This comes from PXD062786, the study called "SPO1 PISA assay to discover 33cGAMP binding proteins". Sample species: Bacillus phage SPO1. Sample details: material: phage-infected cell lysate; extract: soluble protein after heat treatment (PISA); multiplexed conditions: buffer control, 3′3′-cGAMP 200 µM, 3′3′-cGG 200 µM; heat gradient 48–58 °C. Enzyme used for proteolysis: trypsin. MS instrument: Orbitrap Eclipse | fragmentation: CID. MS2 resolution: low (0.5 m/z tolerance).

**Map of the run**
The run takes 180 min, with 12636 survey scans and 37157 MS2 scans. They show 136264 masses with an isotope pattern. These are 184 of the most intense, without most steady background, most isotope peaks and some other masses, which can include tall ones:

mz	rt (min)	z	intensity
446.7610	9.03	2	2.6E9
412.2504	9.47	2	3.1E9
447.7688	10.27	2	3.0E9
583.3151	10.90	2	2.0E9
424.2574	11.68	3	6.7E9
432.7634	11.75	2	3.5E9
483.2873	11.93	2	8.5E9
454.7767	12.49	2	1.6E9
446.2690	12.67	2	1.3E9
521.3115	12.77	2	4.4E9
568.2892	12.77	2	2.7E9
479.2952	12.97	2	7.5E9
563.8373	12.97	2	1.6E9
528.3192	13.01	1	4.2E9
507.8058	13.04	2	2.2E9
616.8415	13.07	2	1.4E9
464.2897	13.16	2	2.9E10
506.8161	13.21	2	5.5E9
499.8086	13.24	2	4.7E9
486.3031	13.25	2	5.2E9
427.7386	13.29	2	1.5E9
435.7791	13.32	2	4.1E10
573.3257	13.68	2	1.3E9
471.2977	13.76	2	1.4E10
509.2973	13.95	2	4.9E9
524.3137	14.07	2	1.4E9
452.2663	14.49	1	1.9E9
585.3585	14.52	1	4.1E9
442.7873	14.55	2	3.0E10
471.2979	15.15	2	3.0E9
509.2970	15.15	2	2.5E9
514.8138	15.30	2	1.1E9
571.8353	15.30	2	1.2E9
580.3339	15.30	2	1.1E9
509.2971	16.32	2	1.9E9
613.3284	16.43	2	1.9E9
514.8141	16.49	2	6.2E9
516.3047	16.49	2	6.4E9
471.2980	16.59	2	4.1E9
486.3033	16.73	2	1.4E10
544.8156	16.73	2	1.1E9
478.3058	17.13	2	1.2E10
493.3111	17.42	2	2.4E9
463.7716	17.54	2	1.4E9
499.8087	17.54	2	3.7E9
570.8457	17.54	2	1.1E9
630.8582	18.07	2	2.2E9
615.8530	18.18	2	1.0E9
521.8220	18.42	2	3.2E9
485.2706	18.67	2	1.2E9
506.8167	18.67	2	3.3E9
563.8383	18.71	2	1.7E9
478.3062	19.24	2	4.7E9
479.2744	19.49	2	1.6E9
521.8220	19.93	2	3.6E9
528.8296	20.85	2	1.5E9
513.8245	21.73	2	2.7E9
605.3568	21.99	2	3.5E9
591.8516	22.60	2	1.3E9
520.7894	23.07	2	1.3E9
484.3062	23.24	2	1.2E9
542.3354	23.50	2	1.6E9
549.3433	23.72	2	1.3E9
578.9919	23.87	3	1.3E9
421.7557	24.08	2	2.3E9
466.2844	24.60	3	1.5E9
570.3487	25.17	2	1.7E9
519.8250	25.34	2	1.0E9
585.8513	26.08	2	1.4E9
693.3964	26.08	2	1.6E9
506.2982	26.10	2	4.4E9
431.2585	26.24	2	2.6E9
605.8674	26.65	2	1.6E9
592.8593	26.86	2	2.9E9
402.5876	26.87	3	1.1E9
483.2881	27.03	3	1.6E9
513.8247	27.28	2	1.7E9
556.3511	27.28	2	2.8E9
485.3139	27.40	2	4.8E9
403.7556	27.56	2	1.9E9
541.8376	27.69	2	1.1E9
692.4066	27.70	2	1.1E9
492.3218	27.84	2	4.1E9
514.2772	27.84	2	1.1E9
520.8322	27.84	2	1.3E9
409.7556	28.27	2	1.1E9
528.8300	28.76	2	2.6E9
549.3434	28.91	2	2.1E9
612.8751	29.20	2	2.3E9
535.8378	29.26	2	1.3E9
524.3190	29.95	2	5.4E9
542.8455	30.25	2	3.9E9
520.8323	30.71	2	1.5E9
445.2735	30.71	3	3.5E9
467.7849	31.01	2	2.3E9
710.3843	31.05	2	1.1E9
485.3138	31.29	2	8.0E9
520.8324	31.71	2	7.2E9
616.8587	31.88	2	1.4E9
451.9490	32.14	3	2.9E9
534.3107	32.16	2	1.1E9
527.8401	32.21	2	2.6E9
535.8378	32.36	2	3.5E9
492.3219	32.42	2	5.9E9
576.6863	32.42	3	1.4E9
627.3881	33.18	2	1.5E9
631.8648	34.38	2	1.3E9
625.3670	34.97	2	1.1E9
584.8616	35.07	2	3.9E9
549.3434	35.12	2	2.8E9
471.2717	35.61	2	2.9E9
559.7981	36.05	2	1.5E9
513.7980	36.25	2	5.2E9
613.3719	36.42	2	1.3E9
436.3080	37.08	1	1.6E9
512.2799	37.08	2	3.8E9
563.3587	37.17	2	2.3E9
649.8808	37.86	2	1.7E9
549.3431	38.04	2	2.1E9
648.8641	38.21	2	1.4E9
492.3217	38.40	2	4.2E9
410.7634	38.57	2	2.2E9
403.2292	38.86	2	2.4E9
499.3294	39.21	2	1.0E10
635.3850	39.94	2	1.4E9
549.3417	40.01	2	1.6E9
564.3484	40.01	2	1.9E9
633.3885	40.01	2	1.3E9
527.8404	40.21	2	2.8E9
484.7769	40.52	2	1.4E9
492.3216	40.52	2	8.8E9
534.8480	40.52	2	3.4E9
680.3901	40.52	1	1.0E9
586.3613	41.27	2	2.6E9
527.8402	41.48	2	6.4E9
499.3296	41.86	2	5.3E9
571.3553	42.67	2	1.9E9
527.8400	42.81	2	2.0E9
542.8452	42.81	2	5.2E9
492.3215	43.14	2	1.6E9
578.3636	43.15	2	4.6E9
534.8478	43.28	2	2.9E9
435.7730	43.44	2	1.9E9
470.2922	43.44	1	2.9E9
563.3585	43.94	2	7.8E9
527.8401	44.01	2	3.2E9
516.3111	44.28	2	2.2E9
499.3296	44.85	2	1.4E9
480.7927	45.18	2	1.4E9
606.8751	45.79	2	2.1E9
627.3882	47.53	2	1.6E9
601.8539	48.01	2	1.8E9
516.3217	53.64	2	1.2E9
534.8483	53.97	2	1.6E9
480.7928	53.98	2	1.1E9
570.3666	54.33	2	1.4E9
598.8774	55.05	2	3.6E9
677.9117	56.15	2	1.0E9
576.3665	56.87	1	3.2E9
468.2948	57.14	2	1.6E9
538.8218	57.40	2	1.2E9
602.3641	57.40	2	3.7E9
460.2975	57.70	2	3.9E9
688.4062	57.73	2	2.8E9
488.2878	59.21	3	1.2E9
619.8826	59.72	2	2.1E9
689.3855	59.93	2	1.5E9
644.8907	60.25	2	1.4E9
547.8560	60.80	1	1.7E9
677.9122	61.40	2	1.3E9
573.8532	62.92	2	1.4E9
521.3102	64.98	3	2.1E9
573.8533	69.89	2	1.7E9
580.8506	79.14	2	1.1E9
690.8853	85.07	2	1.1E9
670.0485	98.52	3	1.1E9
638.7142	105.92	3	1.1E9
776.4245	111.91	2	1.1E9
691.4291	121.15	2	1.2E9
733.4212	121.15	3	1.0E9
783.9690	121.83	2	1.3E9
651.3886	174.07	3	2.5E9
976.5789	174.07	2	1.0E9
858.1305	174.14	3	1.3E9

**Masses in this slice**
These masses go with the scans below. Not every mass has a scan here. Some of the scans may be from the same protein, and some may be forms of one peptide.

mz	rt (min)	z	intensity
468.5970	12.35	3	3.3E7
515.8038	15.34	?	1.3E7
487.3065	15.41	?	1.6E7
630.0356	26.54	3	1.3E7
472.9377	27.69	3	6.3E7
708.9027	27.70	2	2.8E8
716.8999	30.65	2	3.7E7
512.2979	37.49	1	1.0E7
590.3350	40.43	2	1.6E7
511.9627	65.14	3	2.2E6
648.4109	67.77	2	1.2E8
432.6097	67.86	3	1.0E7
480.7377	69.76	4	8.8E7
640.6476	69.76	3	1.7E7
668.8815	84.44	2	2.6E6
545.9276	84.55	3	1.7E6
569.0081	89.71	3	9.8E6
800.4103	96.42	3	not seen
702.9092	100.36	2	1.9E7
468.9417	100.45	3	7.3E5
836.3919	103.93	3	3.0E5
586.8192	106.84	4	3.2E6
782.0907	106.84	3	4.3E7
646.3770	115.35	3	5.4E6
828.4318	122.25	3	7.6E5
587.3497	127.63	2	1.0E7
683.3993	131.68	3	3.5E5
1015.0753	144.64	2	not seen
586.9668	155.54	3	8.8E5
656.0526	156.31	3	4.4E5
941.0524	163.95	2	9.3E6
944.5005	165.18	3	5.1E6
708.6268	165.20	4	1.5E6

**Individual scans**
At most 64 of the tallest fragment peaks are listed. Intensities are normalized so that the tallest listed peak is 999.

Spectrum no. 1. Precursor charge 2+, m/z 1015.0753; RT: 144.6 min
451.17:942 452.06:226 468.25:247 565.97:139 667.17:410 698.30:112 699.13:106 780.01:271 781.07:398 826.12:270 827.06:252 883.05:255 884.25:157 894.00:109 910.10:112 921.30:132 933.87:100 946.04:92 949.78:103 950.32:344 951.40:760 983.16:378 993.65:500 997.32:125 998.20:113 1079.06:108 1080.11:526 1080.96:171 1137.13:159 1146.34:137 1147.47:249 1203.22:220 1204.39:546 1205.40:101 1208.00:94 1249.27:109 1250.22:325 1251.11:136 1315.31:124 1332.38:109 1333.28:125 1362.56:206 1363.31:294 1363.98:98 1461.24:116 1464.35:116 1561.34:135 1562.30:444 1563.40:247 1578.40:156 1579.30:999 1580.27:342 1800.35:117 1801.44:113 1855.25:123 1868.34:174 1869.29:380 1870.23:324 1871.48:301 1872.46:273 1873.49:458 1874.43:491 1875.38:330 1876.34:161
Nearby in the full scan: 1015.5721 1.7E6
First choice: [+304.2071]-YTEQGPVGLLTDK[+304.2071] (near certain)
What each peak is:
y1	451.17
y3	667.17
y12(2+)	781.07
y6	950.32
b4	826.12
b5	883.05
b1	468.25
y1 iso1	452.06
b10	1362.56
b12	1578.40
y2	565.97
y8	1146.34
b3	698.30
b9	1249.27

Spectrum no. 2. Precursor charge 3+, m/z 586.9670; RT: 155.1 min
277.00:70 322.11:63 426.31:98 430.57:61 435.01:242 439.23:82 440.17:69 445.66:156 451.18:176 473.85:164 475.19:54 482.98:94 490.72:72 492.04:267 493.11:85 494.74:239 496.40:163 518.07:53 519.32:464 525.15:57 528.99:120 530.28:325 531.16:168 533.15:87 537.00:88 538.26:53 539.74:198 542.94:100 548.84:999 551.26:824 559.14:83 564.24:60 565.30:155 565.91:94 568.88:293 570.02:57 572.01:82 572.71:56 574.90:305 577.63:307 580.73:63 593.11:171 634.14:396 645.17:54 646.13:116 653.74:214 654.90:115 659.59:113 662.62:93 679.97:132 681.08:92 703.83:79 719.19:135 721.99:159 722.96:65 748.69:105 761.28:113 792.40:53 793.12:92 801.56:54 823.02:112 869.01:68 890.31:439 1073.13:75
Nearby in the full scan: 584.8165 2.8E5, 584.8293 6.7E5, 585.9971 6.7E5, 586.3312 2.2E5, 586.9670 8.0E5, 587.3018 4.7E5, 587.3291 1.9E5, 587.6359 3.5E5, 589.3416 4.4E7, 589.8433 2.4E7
First choice: [+304.2071]-LDIDEFETGLM[+15.9949]R (near certain)
What each peak is:
b6(2+)	519.32
b5	890.31
b8(2+)	634.14
b7-H2O(2+)	574.90
y4	492.04
y3	435.01
b9-H2O(2+)	653.74
y5	593.11
b10(2+)	719.19
b3	646.13
b4	761.28
b2	533.15
y4 iso1	493.11
y8-H2O(2+)	490.72
y2	322.11
prec-H2O(3+)	580.73

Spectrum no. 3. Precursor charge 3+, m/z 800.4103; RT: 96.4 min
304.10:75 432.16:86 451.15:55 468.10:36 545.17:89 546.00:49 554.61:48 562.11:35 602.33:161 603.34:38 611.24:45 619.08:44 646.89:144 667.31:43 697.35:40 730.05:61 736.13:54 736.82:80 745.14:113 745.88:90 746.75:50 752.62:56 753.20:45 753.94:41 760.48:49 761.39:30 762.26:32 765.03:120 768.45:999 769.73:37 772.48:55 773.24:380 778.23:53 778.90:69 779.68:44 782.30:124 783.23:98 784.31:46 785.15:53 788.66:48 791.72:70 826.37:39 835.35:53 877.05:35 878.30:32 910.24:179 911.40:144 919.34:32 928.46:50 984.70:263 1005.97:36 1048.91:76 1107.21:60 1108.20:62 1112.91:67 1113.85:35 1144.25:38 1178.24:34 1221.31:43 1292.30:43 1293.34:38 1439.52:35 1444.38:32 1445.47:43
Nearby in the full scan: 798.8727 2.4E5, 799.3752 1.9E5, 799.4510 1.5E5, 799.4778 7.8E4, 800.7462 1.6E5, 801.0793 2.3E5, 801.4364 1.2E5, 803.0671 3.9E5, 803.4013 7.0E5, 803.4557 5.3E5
First choice: [+304.2071]-SAVGYQPTLATEM[+15.9949]GQLQER (near certain)
What each peak is:
b16(2+)	984.70
b6	910.24
b9-H2O(2+)	602.33
b10(2+)	646.89
b5	782.30
y13(2+)	745.14
y4	545.17
y3	432.16
y13-NH3(2+) or y13-H2O(2+)	736.82
y2	304.10
b18(2+)	1112.91
y9	1107.21
b13(2+)	835.35
b9(2+)	611.24
b4	619.08
b3	562.11
y10	1178.24

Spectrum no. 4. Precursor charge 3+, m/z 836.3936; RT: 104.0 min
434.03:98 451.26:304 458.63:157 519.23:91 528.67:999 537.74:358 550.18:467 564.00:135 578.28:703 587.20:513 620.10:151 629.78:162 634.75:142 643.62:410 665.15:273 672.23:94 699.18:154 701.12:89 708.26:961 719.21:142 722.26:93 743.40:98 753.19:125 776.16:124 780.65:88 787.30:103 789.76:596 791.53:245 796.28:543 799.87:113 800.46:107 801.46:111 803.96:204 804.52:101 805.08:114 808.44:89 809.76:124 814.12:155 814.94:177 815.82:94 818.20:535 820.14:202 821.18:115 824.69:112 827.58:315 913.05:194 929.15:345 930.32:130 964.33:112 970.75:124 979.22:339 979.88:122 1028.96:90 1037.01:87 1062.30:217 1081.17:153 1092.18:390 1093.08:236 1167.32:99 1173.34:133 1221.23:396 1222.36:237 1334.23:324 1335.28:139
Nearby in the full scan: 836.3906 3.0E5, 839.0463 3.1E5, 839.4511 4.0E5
First choice: [+304.2071]-ETHEDGTVIEYTYDGFGNR (near certain)
What each peak is:
b10(2+)	708.26
b11(2+)	789.76
y14(2+)	796.28
b8(2+)	587.20
y5	550.18
b9(2+)	643.62
y10	1221.23
y9	1092.18
b7(2+) or y9-H2O(2+)	537.74
y8	929.15
b14(2+)	979.22
y11	1334.23
y6	665.15
y10 iso1	1222.36
y9 iso1	1093.08
b5(2+)	458.63
b10-H2O(2+)	699.18
b16(2+)	1081.17
b9-H2O(2+)	634.75
y11 iso1	1335.28
b8	1173.34
y8 iso1	930.32
b18(2+)	1167.32
b1	434.03
b3	672.23
b11-H2O(2+)	780.65

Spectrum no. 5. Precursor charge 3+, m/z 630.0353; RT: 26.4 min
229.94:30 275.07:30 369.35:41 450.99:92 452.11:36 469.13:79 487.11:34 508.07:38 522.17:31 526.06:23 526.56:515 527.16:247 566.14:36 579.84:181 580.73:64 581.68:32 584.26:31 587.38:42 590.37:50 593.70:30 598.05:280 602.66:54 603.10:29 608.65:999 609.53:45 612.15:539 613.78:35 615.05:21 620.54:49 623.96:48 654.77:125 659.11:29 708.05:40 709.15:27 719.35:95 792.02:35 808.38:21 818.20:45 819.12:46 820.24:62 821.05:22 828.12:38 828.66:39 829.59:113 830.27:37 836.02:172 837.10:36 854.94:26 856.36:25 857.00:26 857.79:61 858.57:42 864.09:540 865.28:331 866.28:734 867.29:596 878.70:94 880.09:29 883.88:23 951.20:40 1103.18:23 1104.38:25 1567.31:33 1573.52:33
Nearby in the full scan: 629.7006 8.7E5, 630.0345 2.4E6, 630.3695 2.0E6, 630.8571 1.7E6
First choice: [+304.2071]-K[+304.2071]AEDQQEK[+304.2071] (very likely)
What each peak is:
b4(2+)	526.56
y4	836.02
b6(2+)	654.77
b7(2+)	719.35
y1	450.99
b3(2+)	469.13
prec-H2O(3+)	623.96
y4-H2O	818.20
y5	951.20
y3	708.05
y1 iso1	452.11
y4 iso1	837.10
b2	808.38

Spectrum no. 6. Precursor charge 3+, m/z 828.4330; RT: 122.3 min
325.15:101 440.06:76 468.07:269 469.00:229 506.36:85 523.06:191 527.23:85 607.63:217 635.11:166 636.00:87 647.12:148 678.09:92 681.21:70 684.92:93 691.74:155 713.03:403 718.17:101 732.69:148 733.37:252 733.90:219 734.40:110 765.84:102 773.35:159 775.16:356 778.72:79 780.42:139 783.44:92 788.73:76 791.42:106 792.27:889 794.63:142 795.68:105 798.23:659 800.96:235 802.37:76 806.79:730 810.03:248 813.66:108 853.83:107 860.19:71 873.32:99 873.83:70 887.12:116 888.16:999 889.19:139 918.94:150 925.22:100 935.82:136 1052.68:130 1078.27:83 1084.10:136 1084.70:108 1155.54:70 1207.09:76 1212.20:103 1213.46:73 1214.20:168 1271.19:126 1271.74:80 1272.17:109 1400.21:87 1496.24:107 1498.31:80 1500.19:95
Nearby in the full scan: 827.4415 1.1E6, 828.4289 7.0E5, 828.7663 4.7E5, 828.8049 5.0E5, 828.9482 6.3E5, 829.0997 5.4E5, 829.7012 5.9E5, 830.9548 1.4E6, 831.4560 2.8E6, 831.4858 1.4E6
First choice: [+304.2071]-NLDAGLPVQGPEDSTLHM[+15.9949]IR (near certain)
What each peak is:
b6	888.16
y14(2+)	798.23
b5	775.16
y10(2+)	607.63
y10	1214.20
b10(2+)	635.11
y17(2+)	918.94
b3	647.12
b6 iso1	889.19
y11	1271.19
b4	718.17
y7	873.32
y5	684.92
y13	1498.31
a6	860.19
b19(2+)	1155.54

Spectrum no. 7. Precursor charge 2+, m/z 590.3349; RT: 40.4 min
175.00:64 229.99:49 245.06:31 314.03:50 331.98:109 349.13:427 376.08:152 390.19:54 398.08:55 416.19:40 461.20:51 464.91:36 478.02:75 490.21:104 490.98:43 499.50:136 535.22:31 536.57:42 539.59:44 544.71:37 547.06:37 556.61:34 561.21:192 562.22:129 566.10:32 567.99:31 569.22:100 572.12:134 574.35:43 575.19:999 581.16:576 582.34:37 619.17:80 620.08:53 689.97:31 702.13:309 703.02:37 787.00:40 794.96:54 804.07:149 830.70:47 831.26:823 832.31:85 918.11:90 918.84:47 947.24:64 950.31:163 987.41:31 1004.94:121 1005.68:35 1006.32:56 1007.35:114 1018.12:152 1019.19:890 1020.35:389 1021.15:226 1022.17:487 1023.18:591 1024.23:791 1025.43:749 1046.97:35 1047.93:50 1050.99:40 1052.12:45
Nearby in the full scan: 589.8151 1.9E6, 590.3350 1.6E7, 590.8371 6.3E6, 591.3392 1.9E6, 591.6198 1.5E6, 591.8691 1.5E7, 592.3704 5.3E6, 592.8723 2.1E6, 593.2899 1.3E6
First choice: [+304.2071]-ANVLESSR (near certain)
What each peak is:
b5	831.26
prec-H2O(2+)	581.16
y3	349.13
b4	702.13
a3	561.21
b1	376.08
y7	804.07
b3-NH3	572.12
y3-NH3	331.98
b2	490.21
b6	918.11
b5 iso1	832.31
y4	478.02
y1	175.00
b4 iso1	703.02
b7-H2O	987.41
y2-NH3	245.06

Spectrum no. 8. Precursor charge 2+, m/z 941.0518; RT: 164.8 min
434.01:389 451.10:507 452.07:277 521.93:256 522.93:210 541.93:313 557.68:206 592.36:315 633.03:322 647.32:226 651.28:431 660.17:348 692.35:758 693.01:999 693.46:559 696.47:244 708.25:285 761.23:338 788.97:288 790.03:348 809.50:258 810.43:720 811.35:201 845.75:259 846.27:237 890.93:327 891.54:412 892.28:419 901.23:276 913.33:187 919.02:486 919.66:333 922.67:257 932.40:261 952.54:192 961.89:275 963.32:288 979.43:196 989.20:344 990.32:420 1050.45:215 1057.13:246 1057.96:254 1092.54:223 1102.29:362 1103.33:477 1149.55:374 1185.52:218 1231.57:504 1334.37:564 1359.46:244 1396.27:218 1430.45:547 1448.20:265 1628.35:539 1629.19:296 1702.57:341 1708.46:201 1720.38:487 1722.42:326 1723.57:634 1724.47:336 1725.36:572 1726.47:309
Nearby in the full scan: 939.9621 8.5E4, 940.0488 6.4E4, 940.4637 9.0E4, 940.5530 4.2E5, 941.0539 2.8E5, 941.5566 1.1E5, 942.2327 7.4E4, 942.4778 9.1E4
First choice: [+304.2071]-EILEEALQ[+0.9840]QAK[+304.2071] (long shot); or [+304.2071]-EILEEALQQ[+0.9840]AK[+304.2071] (long shot)
What each peak is (best match):
y9	1334.37
b10	1430.45
y1	451.10
b8	1231.57
y5	892.28
b1	434.01
b7	1102.29
b3	660.17
b6	989.20
y4-H2O or a4	761.23
y6	963.32
b4	788.97
y2	521.93
b9	1359.46
y7	1092.54

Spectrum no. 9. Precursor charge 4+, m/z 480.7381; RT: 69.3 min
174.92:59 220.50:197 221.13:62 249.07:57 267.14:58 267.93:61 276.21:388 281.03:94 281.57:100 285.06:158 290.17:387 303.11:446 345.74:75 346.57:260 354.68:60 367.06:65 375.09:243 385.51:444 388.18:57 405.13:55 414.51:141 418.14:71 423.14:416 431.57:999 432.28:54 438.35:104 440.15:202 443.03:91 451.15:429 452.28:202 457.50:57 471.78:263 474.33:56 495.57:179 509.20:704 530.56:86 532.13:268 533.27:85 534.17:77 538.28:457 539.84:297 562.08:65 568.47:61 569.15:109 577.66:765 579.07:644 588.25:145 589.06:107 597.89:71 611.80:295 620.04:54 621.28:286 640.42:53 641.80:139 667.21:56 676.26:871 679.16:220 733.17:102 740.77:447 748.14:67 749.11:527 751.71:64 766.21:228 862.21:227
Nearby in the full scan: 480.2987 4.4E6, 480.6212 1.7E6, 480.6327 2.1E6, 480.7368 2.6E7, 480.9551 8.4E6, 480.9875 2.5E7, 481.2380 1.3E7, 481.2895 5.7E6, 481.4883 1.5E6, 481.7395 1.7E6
First choice: [+304.2071]-LNFSHGDFEEHGAR (near certain)
What each peak is:
b9(2+)	676.26
y10(2+)	577.66
y9(2+)	509.20
b7(2+)	538.28
b10(2+)	740.77
y3	303.11
y10(3+)	385.51
y7(2+)	423.14
b8(2+)	611.80
y11(2+)	621.28
b2	532.13
b4	766.21
b3	679.16
y4	440.15
y4(2+)	220.50
y3-H2O or y5(2+)	285.06
y5	569.15
b2 iso1	533.27
b1	418.14
y13(2+)	751.71
y1	174.92
b9-H2O(2+)	667.21

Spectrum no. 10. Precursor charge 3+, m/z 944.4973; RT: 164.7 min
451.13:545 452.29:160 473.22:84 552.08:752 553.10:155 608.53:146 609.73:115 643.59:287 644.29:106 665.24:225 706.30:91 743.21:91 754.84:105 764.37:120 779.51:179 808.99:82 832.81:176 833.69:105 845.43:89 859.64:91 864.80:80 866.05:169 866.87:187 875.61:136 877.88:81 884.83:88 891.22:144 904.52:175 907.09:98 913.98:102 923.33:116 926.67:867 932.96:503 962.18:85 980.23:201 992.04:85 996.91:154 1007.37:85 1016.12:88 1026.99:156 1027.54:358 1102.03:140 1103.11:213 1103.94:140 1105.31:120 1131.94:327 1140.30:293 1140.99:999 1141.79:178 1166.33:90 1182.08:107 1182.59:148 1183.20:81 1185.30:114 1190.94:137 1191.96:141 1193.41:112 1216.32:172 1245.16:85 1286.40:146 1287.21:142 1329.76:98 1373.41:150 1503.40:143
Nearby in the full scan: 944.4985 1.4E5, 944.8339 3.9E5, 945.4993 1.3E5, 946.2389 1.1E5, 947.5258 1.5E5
First choice: [+304.2071]-TTDPLGNVLASEYDANSNLTK[+304.2071] (near certain)
What each peak is:
b19(2+)	1140.99
b15(2+)	926.67
y2	552.08
y1	451.13
b10(2+)	643.59
y3	665.24
y6	980.23
y1 iso1	452.29
b17(2+)	1026.99
y2 iso1	553.10
b11	1373.41
b10	1286.40
b14(2+)	891.22
b10 iso1	1287.21
b20(2+)	1190.94
y18(2+)	1105.31
b20-H2O(2+)	1182.08
y8	1166.33
y12(2+)	808.99

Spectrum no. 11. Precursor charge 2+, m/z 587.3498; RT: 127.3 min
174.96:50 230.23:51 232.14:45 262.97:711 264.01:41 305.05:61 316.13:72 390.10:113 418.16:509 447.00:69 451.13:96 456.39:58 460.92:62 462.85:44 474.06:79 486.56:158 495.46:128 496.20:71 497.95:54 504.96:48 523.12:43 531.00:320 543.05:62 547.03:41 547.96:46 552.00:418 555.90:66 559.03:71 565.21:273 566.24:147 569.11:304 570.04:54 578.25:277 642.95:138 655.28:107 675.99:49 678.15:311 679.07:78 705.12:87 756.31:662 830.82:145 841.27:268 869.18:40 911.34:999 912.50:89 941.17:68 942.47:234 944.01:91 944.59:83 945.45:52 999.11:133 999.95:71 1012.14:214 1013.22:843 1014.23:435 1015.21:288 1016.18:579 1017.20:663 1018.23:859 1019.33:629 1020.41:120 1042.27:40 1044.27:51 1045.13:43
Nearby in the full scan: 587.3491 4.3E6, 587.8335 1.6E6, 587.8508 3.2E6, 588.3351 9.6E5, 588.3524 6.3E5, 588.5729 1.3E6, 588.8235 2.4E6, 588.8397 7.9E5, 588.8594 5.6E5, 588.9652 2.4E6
First choice: [+304.2071]-ILFYTGR (near certain)
What each peak is:
y6	756.31
b1	418.16
b2	531.00
b3	678.15
prec-H2O(2+)	578.25
b4	841.27
b5	942.47
y5	642.95
b6	999.11
a1	390.10
b3 iso1	679.07
y4	496.20
b6 iso1	999.95
y1	174.96

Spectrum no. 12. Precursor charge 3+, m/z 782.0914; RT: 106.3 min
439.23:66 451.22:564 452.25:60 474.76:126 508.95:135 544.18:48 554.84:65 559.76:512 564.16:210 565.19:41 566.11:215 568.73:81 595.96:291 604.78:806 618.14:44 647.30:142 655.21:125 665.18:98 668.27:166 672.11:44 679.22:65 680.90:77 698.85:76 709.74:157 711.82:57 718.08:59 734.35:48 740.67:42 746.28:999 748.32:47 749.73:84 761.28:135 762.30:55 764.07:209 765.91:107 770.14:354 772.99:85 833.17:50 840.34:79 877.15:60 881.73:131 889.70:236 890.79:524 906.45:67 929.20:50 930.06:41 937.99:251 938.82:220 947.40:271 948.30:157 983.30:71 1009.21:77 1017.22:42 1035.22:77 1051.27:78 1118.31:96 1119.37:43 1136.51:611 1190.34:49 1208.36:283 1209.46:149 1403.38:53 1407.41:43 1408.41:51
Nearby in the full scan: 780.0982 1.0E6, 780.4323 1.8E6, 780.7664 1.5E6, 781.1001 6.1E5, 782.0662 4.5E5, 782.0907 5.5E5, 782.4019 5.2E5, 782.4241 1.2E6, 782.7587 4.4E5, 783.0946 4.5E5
First choice: [+304.2071]-QVSEEASTPQGFNTLK[+304.2071] (near certain)
What each peak is:
y8(2+)	604.78
b8	1136.51
y1	451.22
b14(2+)	890.79
b8-H2O(2+)	559.76
y8	1208.36
b15(2+) or y15-H2O(2+)	947.40
y2	564.16
b11(2+)	709.74
y8 iso1	1209.46
y3-H2O	647.30
y4-H2O	761.28
b14-H2O(2+)	881.73
b6(2+)	474.76
y9(2+)	655.21
y3	665.18
b8-H2O	1118.31
b8(2+)	568.73
b13(2+)	840.34
b7	1035.22
y10(2+)	698.85
y6	983.30
y1 iso1	452.25
b5	877.15
y11(2+)	734.35
b4	748.32
b8-H2O iso1	1119.37
y2 iso1	565.19

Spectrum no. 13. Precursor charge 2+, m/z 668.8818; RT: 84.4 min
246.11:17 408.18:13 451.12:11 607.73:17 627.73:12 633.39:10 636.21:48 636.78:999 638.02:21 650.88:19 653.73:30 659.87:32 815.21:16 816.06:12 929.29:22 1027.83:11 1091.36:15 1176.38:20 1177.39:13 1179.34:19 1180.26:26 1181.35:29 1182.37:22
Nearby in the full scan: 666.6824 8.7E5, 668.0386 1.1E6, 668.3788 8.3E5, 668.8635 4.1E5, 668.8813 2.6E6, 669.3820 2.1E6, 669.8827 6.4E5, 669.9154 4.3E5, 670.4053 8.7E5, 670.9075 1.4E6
First choice: [+304.2071]-GVQLIM[+15.9949]EAR (very likely)
What each peak is:
prec-H2O(2+)	659.87
b7	1091.36

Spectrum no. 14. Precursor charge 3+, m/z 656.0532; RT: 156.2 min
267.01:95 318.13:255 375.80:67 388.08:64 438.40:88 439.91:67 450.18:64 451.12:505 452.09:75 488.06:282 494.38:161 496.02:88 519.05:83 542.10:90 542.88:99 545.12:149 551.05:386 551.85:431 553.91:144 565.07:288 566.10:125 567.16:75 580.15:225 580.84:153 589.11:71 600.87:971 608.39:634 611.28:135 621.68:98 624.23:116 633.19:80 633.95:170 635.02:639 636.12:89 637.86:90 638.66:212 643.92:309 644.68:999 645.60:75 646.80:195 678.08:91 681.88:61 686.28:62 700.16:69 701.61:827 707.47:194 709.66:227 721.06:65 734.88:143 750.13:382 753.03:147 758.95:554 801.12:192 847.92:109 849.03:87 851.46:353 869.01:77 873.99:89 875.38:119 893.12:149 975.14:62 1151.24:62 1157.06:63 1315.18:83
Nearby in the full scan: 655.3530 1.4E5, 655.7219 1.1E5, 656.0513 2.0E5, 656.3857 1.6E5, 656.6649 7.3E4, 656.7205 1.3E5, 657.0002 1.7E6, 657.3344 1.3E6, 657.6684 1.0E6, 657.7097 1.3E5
First choice: [+304.2071]-NISGEAVLAELNK[+304.2071] (very likely)
What each peak is:
b10(2+)	644.68
b11(2+)	701.61
y1	451.12
b9(2+)	580.15
b8(2+)	545.12
y1 iso1	452.09
y5(2+)	439.91

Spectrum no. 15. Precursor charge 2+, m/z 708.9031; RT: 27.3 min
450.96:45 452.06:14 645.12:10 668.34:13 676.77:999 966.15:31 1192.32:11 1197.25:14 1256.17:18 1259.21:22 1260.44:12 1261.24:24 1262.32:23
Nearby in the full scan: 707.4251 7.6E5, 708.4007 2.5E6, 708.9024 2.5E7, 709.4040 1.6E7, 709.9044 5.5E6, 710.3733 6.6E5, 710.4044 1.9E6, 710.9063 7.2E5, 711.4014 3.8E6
First choice: [+304.2071]-M[+15.9949]EQGTVK[+304.2071] (very likely)
What each peak is:
y1	450.96
b6	966.15

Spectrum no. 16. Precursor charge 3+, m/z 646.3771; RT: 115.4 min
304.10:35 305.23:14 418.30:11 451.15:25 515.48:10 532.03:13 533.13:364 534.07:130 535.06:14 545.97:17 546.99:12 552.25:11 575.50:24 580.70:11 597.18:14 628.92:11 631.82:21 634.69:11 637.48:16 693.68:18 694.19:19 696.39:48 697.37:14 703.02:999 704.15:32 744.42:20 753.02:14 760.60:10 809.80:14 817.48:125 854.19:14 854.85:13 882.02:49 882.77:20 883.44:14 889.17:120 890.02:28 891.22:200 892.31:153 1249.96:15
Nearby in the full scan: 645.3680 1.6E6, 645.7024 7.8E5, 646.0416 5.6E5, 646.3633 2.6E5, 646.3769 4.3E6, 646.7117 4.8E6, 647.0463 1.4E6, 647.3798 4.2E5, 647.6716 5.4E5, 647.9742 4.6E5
First choice: [+304.2071]-IDPSK[+304.2071]LELEER (near certain)
What each peak is:
y9(2+)	703.02
b2	533.13
b2 iso1	534.07
b9(2+)	817.48
b10(2+)	882.02
b7(2+)	696.39
y2	304.10
b5(2+)	575.50
b6(2+)	631.82

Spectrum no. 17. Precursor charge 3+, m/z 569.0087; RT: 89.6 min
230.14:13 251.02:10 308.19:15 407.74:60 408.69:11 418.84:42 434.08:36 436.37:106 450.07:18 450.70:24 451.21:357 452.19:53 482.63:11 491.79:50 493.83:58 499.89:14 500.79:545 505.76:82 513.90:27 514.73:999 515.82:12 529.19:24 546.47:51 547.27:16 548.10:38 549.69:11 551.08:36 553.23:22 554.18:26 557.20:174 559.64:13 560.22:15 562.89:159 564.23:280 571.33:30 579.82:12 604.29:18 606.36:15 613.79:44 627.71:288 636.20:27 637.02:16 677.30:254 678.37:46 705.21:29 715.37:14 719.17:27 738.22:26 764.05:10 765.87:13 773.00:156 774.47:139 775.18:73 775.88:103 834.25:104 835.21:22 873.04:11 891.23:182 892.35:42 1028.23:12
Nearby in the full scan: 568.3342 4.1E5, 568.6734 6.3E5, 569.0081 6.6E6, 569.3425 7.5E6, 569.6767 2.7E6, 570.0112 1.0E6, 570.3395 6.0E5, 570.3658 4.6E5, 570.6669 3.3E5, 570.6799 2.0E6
First choice: [+304.2071]-ELGTEGHLIK[+304.2071] (near certain)
What each peak is:
b7(2+)	514.73
y6(2+)	500.79
y1	451.21
y2	564.23
y3	677.30
b6	891.23
prec-H2O(3+)	562.89
y5(2+)	436.37
b5	834.25
b7-H2O(2+)	505.76
y4(2+)	407.74
y1 iso1	452.19
y6-H2O(2+)	491.79
y3 iso1	678.37
b6 iso1	892.35
y7(2+)	551.08
b1	434.08
b4	705.21
y9(2+)	636.20
b2-H2O	529.19
b5 iso1	835.21

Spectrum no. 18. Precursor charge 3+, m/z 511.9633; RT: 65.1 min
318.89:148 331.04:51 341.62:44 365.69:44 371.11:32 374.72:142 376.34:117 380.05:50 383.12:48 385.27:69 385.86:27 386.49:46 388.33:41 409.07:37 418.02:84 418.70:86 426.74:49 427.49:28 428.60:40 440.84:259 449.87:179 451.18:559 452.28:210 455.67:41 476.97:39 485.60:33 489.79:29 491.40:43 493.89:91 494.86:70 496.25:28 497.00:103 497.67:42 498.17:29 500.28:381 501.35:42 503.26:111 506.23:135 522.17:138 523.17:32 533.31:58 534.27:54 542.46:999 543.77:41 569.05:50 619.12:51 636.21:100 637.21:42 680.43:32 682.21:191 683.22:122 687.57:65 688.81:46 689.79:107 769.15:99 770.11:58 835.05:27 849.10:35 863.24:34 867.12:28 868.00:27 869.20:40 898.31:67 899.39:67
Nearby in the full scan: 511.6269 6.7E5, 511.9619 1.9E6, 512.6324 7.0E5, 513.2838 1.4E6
First choice: [+304.2071]-TYISENAK[+304.2071] (near certain)
What each peak is:
b7(2+)	542.46
y1	451.18
b5-H2O(2+)	440.84
y1 iso1	452.28
b3	682.21
b5(2+)	449.87
y2	522.17
b4-H2O(2+)	376.34
y3	636.21
b4	769.15
b5	898.31
b4 iso1	770.11
y4(2+)	383.12
y3 iso1	637.21
y2 iso1	523.17

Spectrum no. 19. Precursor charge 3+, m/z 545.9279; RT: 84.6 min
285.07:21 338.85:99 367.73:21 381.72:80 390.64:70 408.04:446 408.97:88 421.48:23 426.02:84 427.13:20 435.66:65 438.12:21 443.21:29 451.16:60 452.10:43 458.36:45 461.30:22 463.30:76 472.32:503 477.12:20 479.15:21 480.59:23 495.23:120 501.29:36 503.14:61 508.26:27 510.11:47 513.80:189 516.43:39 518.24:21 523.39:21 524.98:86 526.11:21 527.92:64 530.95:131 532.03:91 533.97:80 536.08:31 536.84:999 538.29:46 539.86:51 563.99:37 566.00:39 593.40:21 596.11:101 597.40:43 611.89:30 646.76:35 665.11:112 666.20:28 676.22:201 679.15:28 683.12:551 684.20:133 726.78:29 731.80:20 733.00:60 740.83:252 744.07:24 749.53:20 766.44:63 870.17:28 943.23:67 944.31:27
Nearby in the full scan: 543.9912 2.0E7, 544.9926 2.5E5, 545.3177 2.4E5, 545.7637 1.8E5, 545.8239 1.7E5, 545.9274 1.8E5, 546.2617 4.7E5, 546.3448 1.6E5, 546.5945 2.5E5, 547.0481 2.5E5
Relative to scan 9, the neutral mass is about 284.16 Da lighter. Shared peaks include that scan's b4, b7(2+) and b10(2+). Moved by the same mass, divided by the ion's charge: that scan's y5 to 285.07 (y2 here), y10(2+) to 435.66 (y7(2+) here), y11(2+) to 479.15 (y8(2+) here).
First choice: [+304.2071]-LNFSHGDFEEH (near certain)
What each peak is:
b10(2+)	740.83
y5	676.22
y5(2+)	338.85
y7(2+)	435.66
b4	766.44
b7(2+)	538.29
y7	870.17
y8(2+)	479.15
y2	285.07

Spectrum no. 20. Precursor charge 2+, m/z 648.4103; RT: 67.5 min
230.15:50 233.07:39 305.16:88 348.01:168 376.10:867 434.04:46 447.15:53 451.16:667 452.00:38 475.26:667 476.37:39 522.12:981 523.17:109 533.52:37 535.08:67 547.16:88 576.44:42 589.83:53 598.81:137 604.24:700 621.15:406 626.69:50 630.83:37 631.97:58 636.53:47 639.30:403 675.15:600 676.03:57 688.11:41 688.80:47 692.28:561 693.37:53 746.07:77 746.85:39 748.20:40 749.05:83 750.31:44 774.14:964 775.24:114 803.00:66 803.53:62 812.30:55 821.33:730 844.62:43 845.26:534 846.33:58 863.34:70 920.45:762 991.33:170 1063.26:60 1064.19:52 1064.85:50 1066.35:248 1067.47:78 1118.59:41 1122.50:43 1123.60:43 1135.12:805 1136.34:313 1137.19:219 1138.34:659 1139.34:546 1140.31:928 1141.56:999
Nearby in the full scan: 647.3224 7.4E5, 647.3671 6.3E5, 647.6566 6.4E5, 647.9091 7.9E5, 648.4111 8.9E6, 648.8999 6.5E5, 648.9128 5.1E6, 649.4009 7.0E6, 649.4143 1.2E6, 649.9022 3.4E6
First choice: [+304.2071]-AVEAVAK[+304.2071] (near certain)
What each peak is:
y2	522.12
b5	774.14
b1	376.10
y6	920.45
y5	821.33
b3	604.24
y1	451.16
b2	475.26
b4	675.15
y4	692.28
b6	845.26
y3	621.15
prec-H2O(2+)	639.30
a1	348.01
b5 iso1	775.24
y2 iso1	523.17
b6 iso1	846.33
b4 iso1	676.03
y4 iso1	693.37
a2	447.15
y1-NH3	434.04
b2 iso1	476.37
y1 iso1	452.00

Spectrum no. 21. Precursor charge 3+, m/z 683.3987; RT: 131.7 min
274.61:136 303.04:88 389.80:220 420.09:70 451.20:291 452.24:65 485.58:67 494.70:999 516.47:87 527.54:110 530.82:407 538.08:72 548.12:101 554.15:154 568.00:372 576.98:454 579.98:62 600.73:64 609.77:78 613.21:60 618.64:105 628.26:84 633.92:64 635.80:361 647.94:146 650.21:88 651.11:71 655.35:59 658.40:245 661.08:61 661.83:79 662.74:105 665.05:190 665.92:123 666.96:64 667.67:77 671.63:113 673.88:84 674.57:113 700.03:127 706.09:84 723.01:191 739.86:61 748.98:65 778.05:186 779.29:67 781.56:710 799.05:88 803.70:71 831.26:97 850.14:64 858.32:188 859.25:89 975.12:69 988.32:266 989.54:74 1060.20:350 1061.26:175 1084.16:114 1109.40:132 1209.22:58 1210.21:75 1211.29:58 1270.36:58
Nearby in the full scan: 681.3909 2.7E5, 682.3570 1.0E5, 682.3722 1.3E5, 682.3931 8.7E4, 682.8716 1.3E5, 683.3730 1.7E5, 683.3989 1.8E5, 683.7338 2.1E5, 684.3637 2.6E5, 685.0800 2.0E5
First choice: [+304.2071]-SGASVSGPIPLPTEK[+304.2071] (very likely)
What each peak is:
y6(2+)	494.70
b9(2+)	530.82
b11(2+)	635.80
b9	1060.20
y1	451.20
y6	988.32
y4(2+)	389.80
y4	778.05
b9 iso1	1061.26
y10(2+)	671.63
y10-H2O(2+)	662.74
b14(2+)	799.05
y9(2+)	628.26
b5	706.09
y1 iso1	452.24
b7	850.14
y2	579.98
b11	1270.36

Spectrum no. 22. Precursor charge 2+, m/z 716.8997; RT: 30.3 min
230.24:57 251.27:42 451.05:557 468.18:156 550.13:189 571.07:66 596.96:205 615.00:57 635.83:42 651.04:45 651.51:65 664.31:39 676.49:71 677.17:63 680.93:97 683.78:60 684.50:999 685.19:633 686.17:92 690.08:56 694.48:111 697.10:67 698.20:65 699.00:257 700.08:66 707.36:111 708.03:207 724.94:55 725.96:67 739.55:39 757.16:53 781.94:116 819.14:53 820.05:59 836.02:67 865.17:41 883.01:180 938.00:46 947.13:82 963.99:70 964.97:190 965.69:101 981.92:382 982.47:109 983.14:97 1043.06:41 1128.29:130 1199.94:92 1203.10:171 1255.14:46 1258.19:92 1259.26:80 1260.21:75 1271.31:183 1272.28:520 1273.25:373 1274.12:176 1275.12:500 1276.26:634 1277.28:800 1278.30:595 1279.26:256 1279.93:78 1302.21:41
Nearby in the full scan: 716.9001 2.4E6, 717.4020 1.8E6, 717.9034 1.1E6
First choice: [+304.2071]-M[+31.9898]EQGTVK[+304.2071] (very likely)
What each peak is:
y1	451.05
b2	596.96
y2	550.13
b5	883.01
b1	468.18
b4	781.94
y6-H2O	947.13
a3	697.10
y4-H2O	690.08
b3	724.94
y5-NH3	819.14
y3	651.04
b5-H2O	865.17

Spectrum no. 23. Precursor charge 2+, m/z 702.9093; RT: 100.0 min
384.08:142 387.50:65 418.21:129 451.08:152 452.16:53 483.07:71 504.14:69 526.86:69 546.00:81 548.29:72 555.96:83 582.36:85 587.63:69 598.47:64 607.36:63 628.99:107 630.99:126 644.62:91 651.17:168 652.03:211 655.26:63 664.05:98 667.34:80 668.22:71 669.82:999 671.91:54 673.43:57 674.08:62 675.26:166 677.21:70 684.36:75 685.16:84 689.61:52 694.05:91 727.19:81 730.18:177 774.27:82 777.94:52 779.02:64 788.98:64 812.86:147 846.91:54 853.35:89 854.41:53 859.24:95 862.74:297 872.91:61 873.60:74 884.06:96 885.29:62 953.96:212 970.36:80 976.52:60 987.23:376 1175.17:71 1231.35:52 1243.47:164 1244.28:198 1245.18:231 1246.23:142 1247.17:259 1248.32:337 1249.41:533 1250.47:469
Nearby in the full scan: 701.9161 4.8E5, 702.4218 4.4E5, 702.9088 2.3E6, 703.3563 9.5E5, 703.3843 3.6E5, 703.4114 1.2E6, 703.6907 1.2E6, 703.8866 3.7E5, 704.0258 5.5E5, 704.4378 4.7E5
First choice: [+304.2071]-IQEVVSNVGR (very likely)
What each peak is:
y9	987.23
y7	730.18
b3	675.26
b1	418.21
y6	630.99
y8	859.24
prec-H2O(2+)	694.05
b4	774.27
b2	546.00
y9-NH3	970.36

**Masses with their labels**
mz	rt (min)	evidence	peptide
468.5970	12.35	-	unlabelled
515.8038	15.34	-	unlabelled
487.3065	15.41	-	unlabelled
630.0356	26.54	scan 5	[+304.2071]-K[+304.2071]AEDQQEK[+304.2071]
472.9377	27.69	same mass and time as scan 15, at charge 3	[+304.2071]-M[+15.9949]EQGTVK[+304.2071]
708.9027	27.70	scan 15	[+304.2071]-M[+15.9949]EQGTVK[+304.2071]
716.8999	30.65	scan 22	[+304.2071]-M[+31.9898]EQGTVK[+304.2071]
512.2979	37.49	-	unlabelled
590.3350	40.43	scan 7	[+304.2071]-ANVLESSR
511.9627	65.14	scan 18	[+304.2071]-TYISENAK[+304.2071]
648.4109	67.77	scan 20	[+304.2071]-AVEAVAK[+304.2071]
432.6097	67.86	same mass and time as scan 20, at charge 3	[+304.2071]-AVEAVAK[+304.2071]
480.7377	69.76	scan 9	[+304.2071]-LNFSHGDFEEHGAR
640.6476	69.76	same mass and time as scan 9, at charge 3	[+304.2071]-LNFSHGDFEEHGAR
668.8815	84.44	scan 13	[+304.2071]-GVQLIM[+15.9949]EAR
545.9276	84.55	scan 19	[+304.2071]-LNFSHGDFEEH
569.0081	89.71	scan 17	[+304.2071]-ELGTEGHLIK[+304.2071]
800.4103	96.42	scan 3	[+304.2071]-SAVGYQPTLATEM[+15.9949]GQLQER
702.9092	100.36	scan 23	[+304.2071]-IQEVVSNVGR
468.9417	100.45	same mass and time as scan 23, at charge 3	[+304.2071]-IQEVVSNVGR
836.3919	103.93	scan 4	[+304.2071]-ETHEDGTVIEYTYDGFGNR
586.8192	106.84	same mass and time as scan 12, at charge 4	[+304.2071]-QVSEEASTPQGFNTLK[+304.2071]
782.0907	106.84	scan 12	[+304.2071]-QVSEEASTPQGFNTLK[+304.2071]
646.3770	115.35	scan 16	[+304.2071]-IDPSK[+304.2071]LELEER
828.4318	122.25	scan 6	[+304.2071]-NLDAGLPVQGPEDSTLHM[+15.9949]IR
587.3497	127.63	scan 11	[+304.2071]-ILFYTGR
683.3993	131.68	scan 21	[+304.2071]-SGASVSGPIPLPTEK[+304.2071]
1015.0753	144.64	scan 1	[+304.2071]-YTEQGPVGLLTDK[+304.2071]
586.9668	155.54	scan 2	[+304.2071]-LDIDEFETGLM[+15.9949]R
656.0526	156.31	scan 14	[+304.2071]-NISGEAVLAELNK[+304.2071]
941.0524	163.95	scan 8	[+304.2071]-EILEEALQ[+0.9840]QAK[+304.2071] (only a guess)
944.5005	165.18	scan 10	[+304.2071]-TTDPLGNVLASEYDANSNLTK[+304.2071]
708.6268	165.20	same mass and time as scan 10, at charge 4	[+304.2071]-TTDPLGNVLASEYDANSNLTK[+304.2071]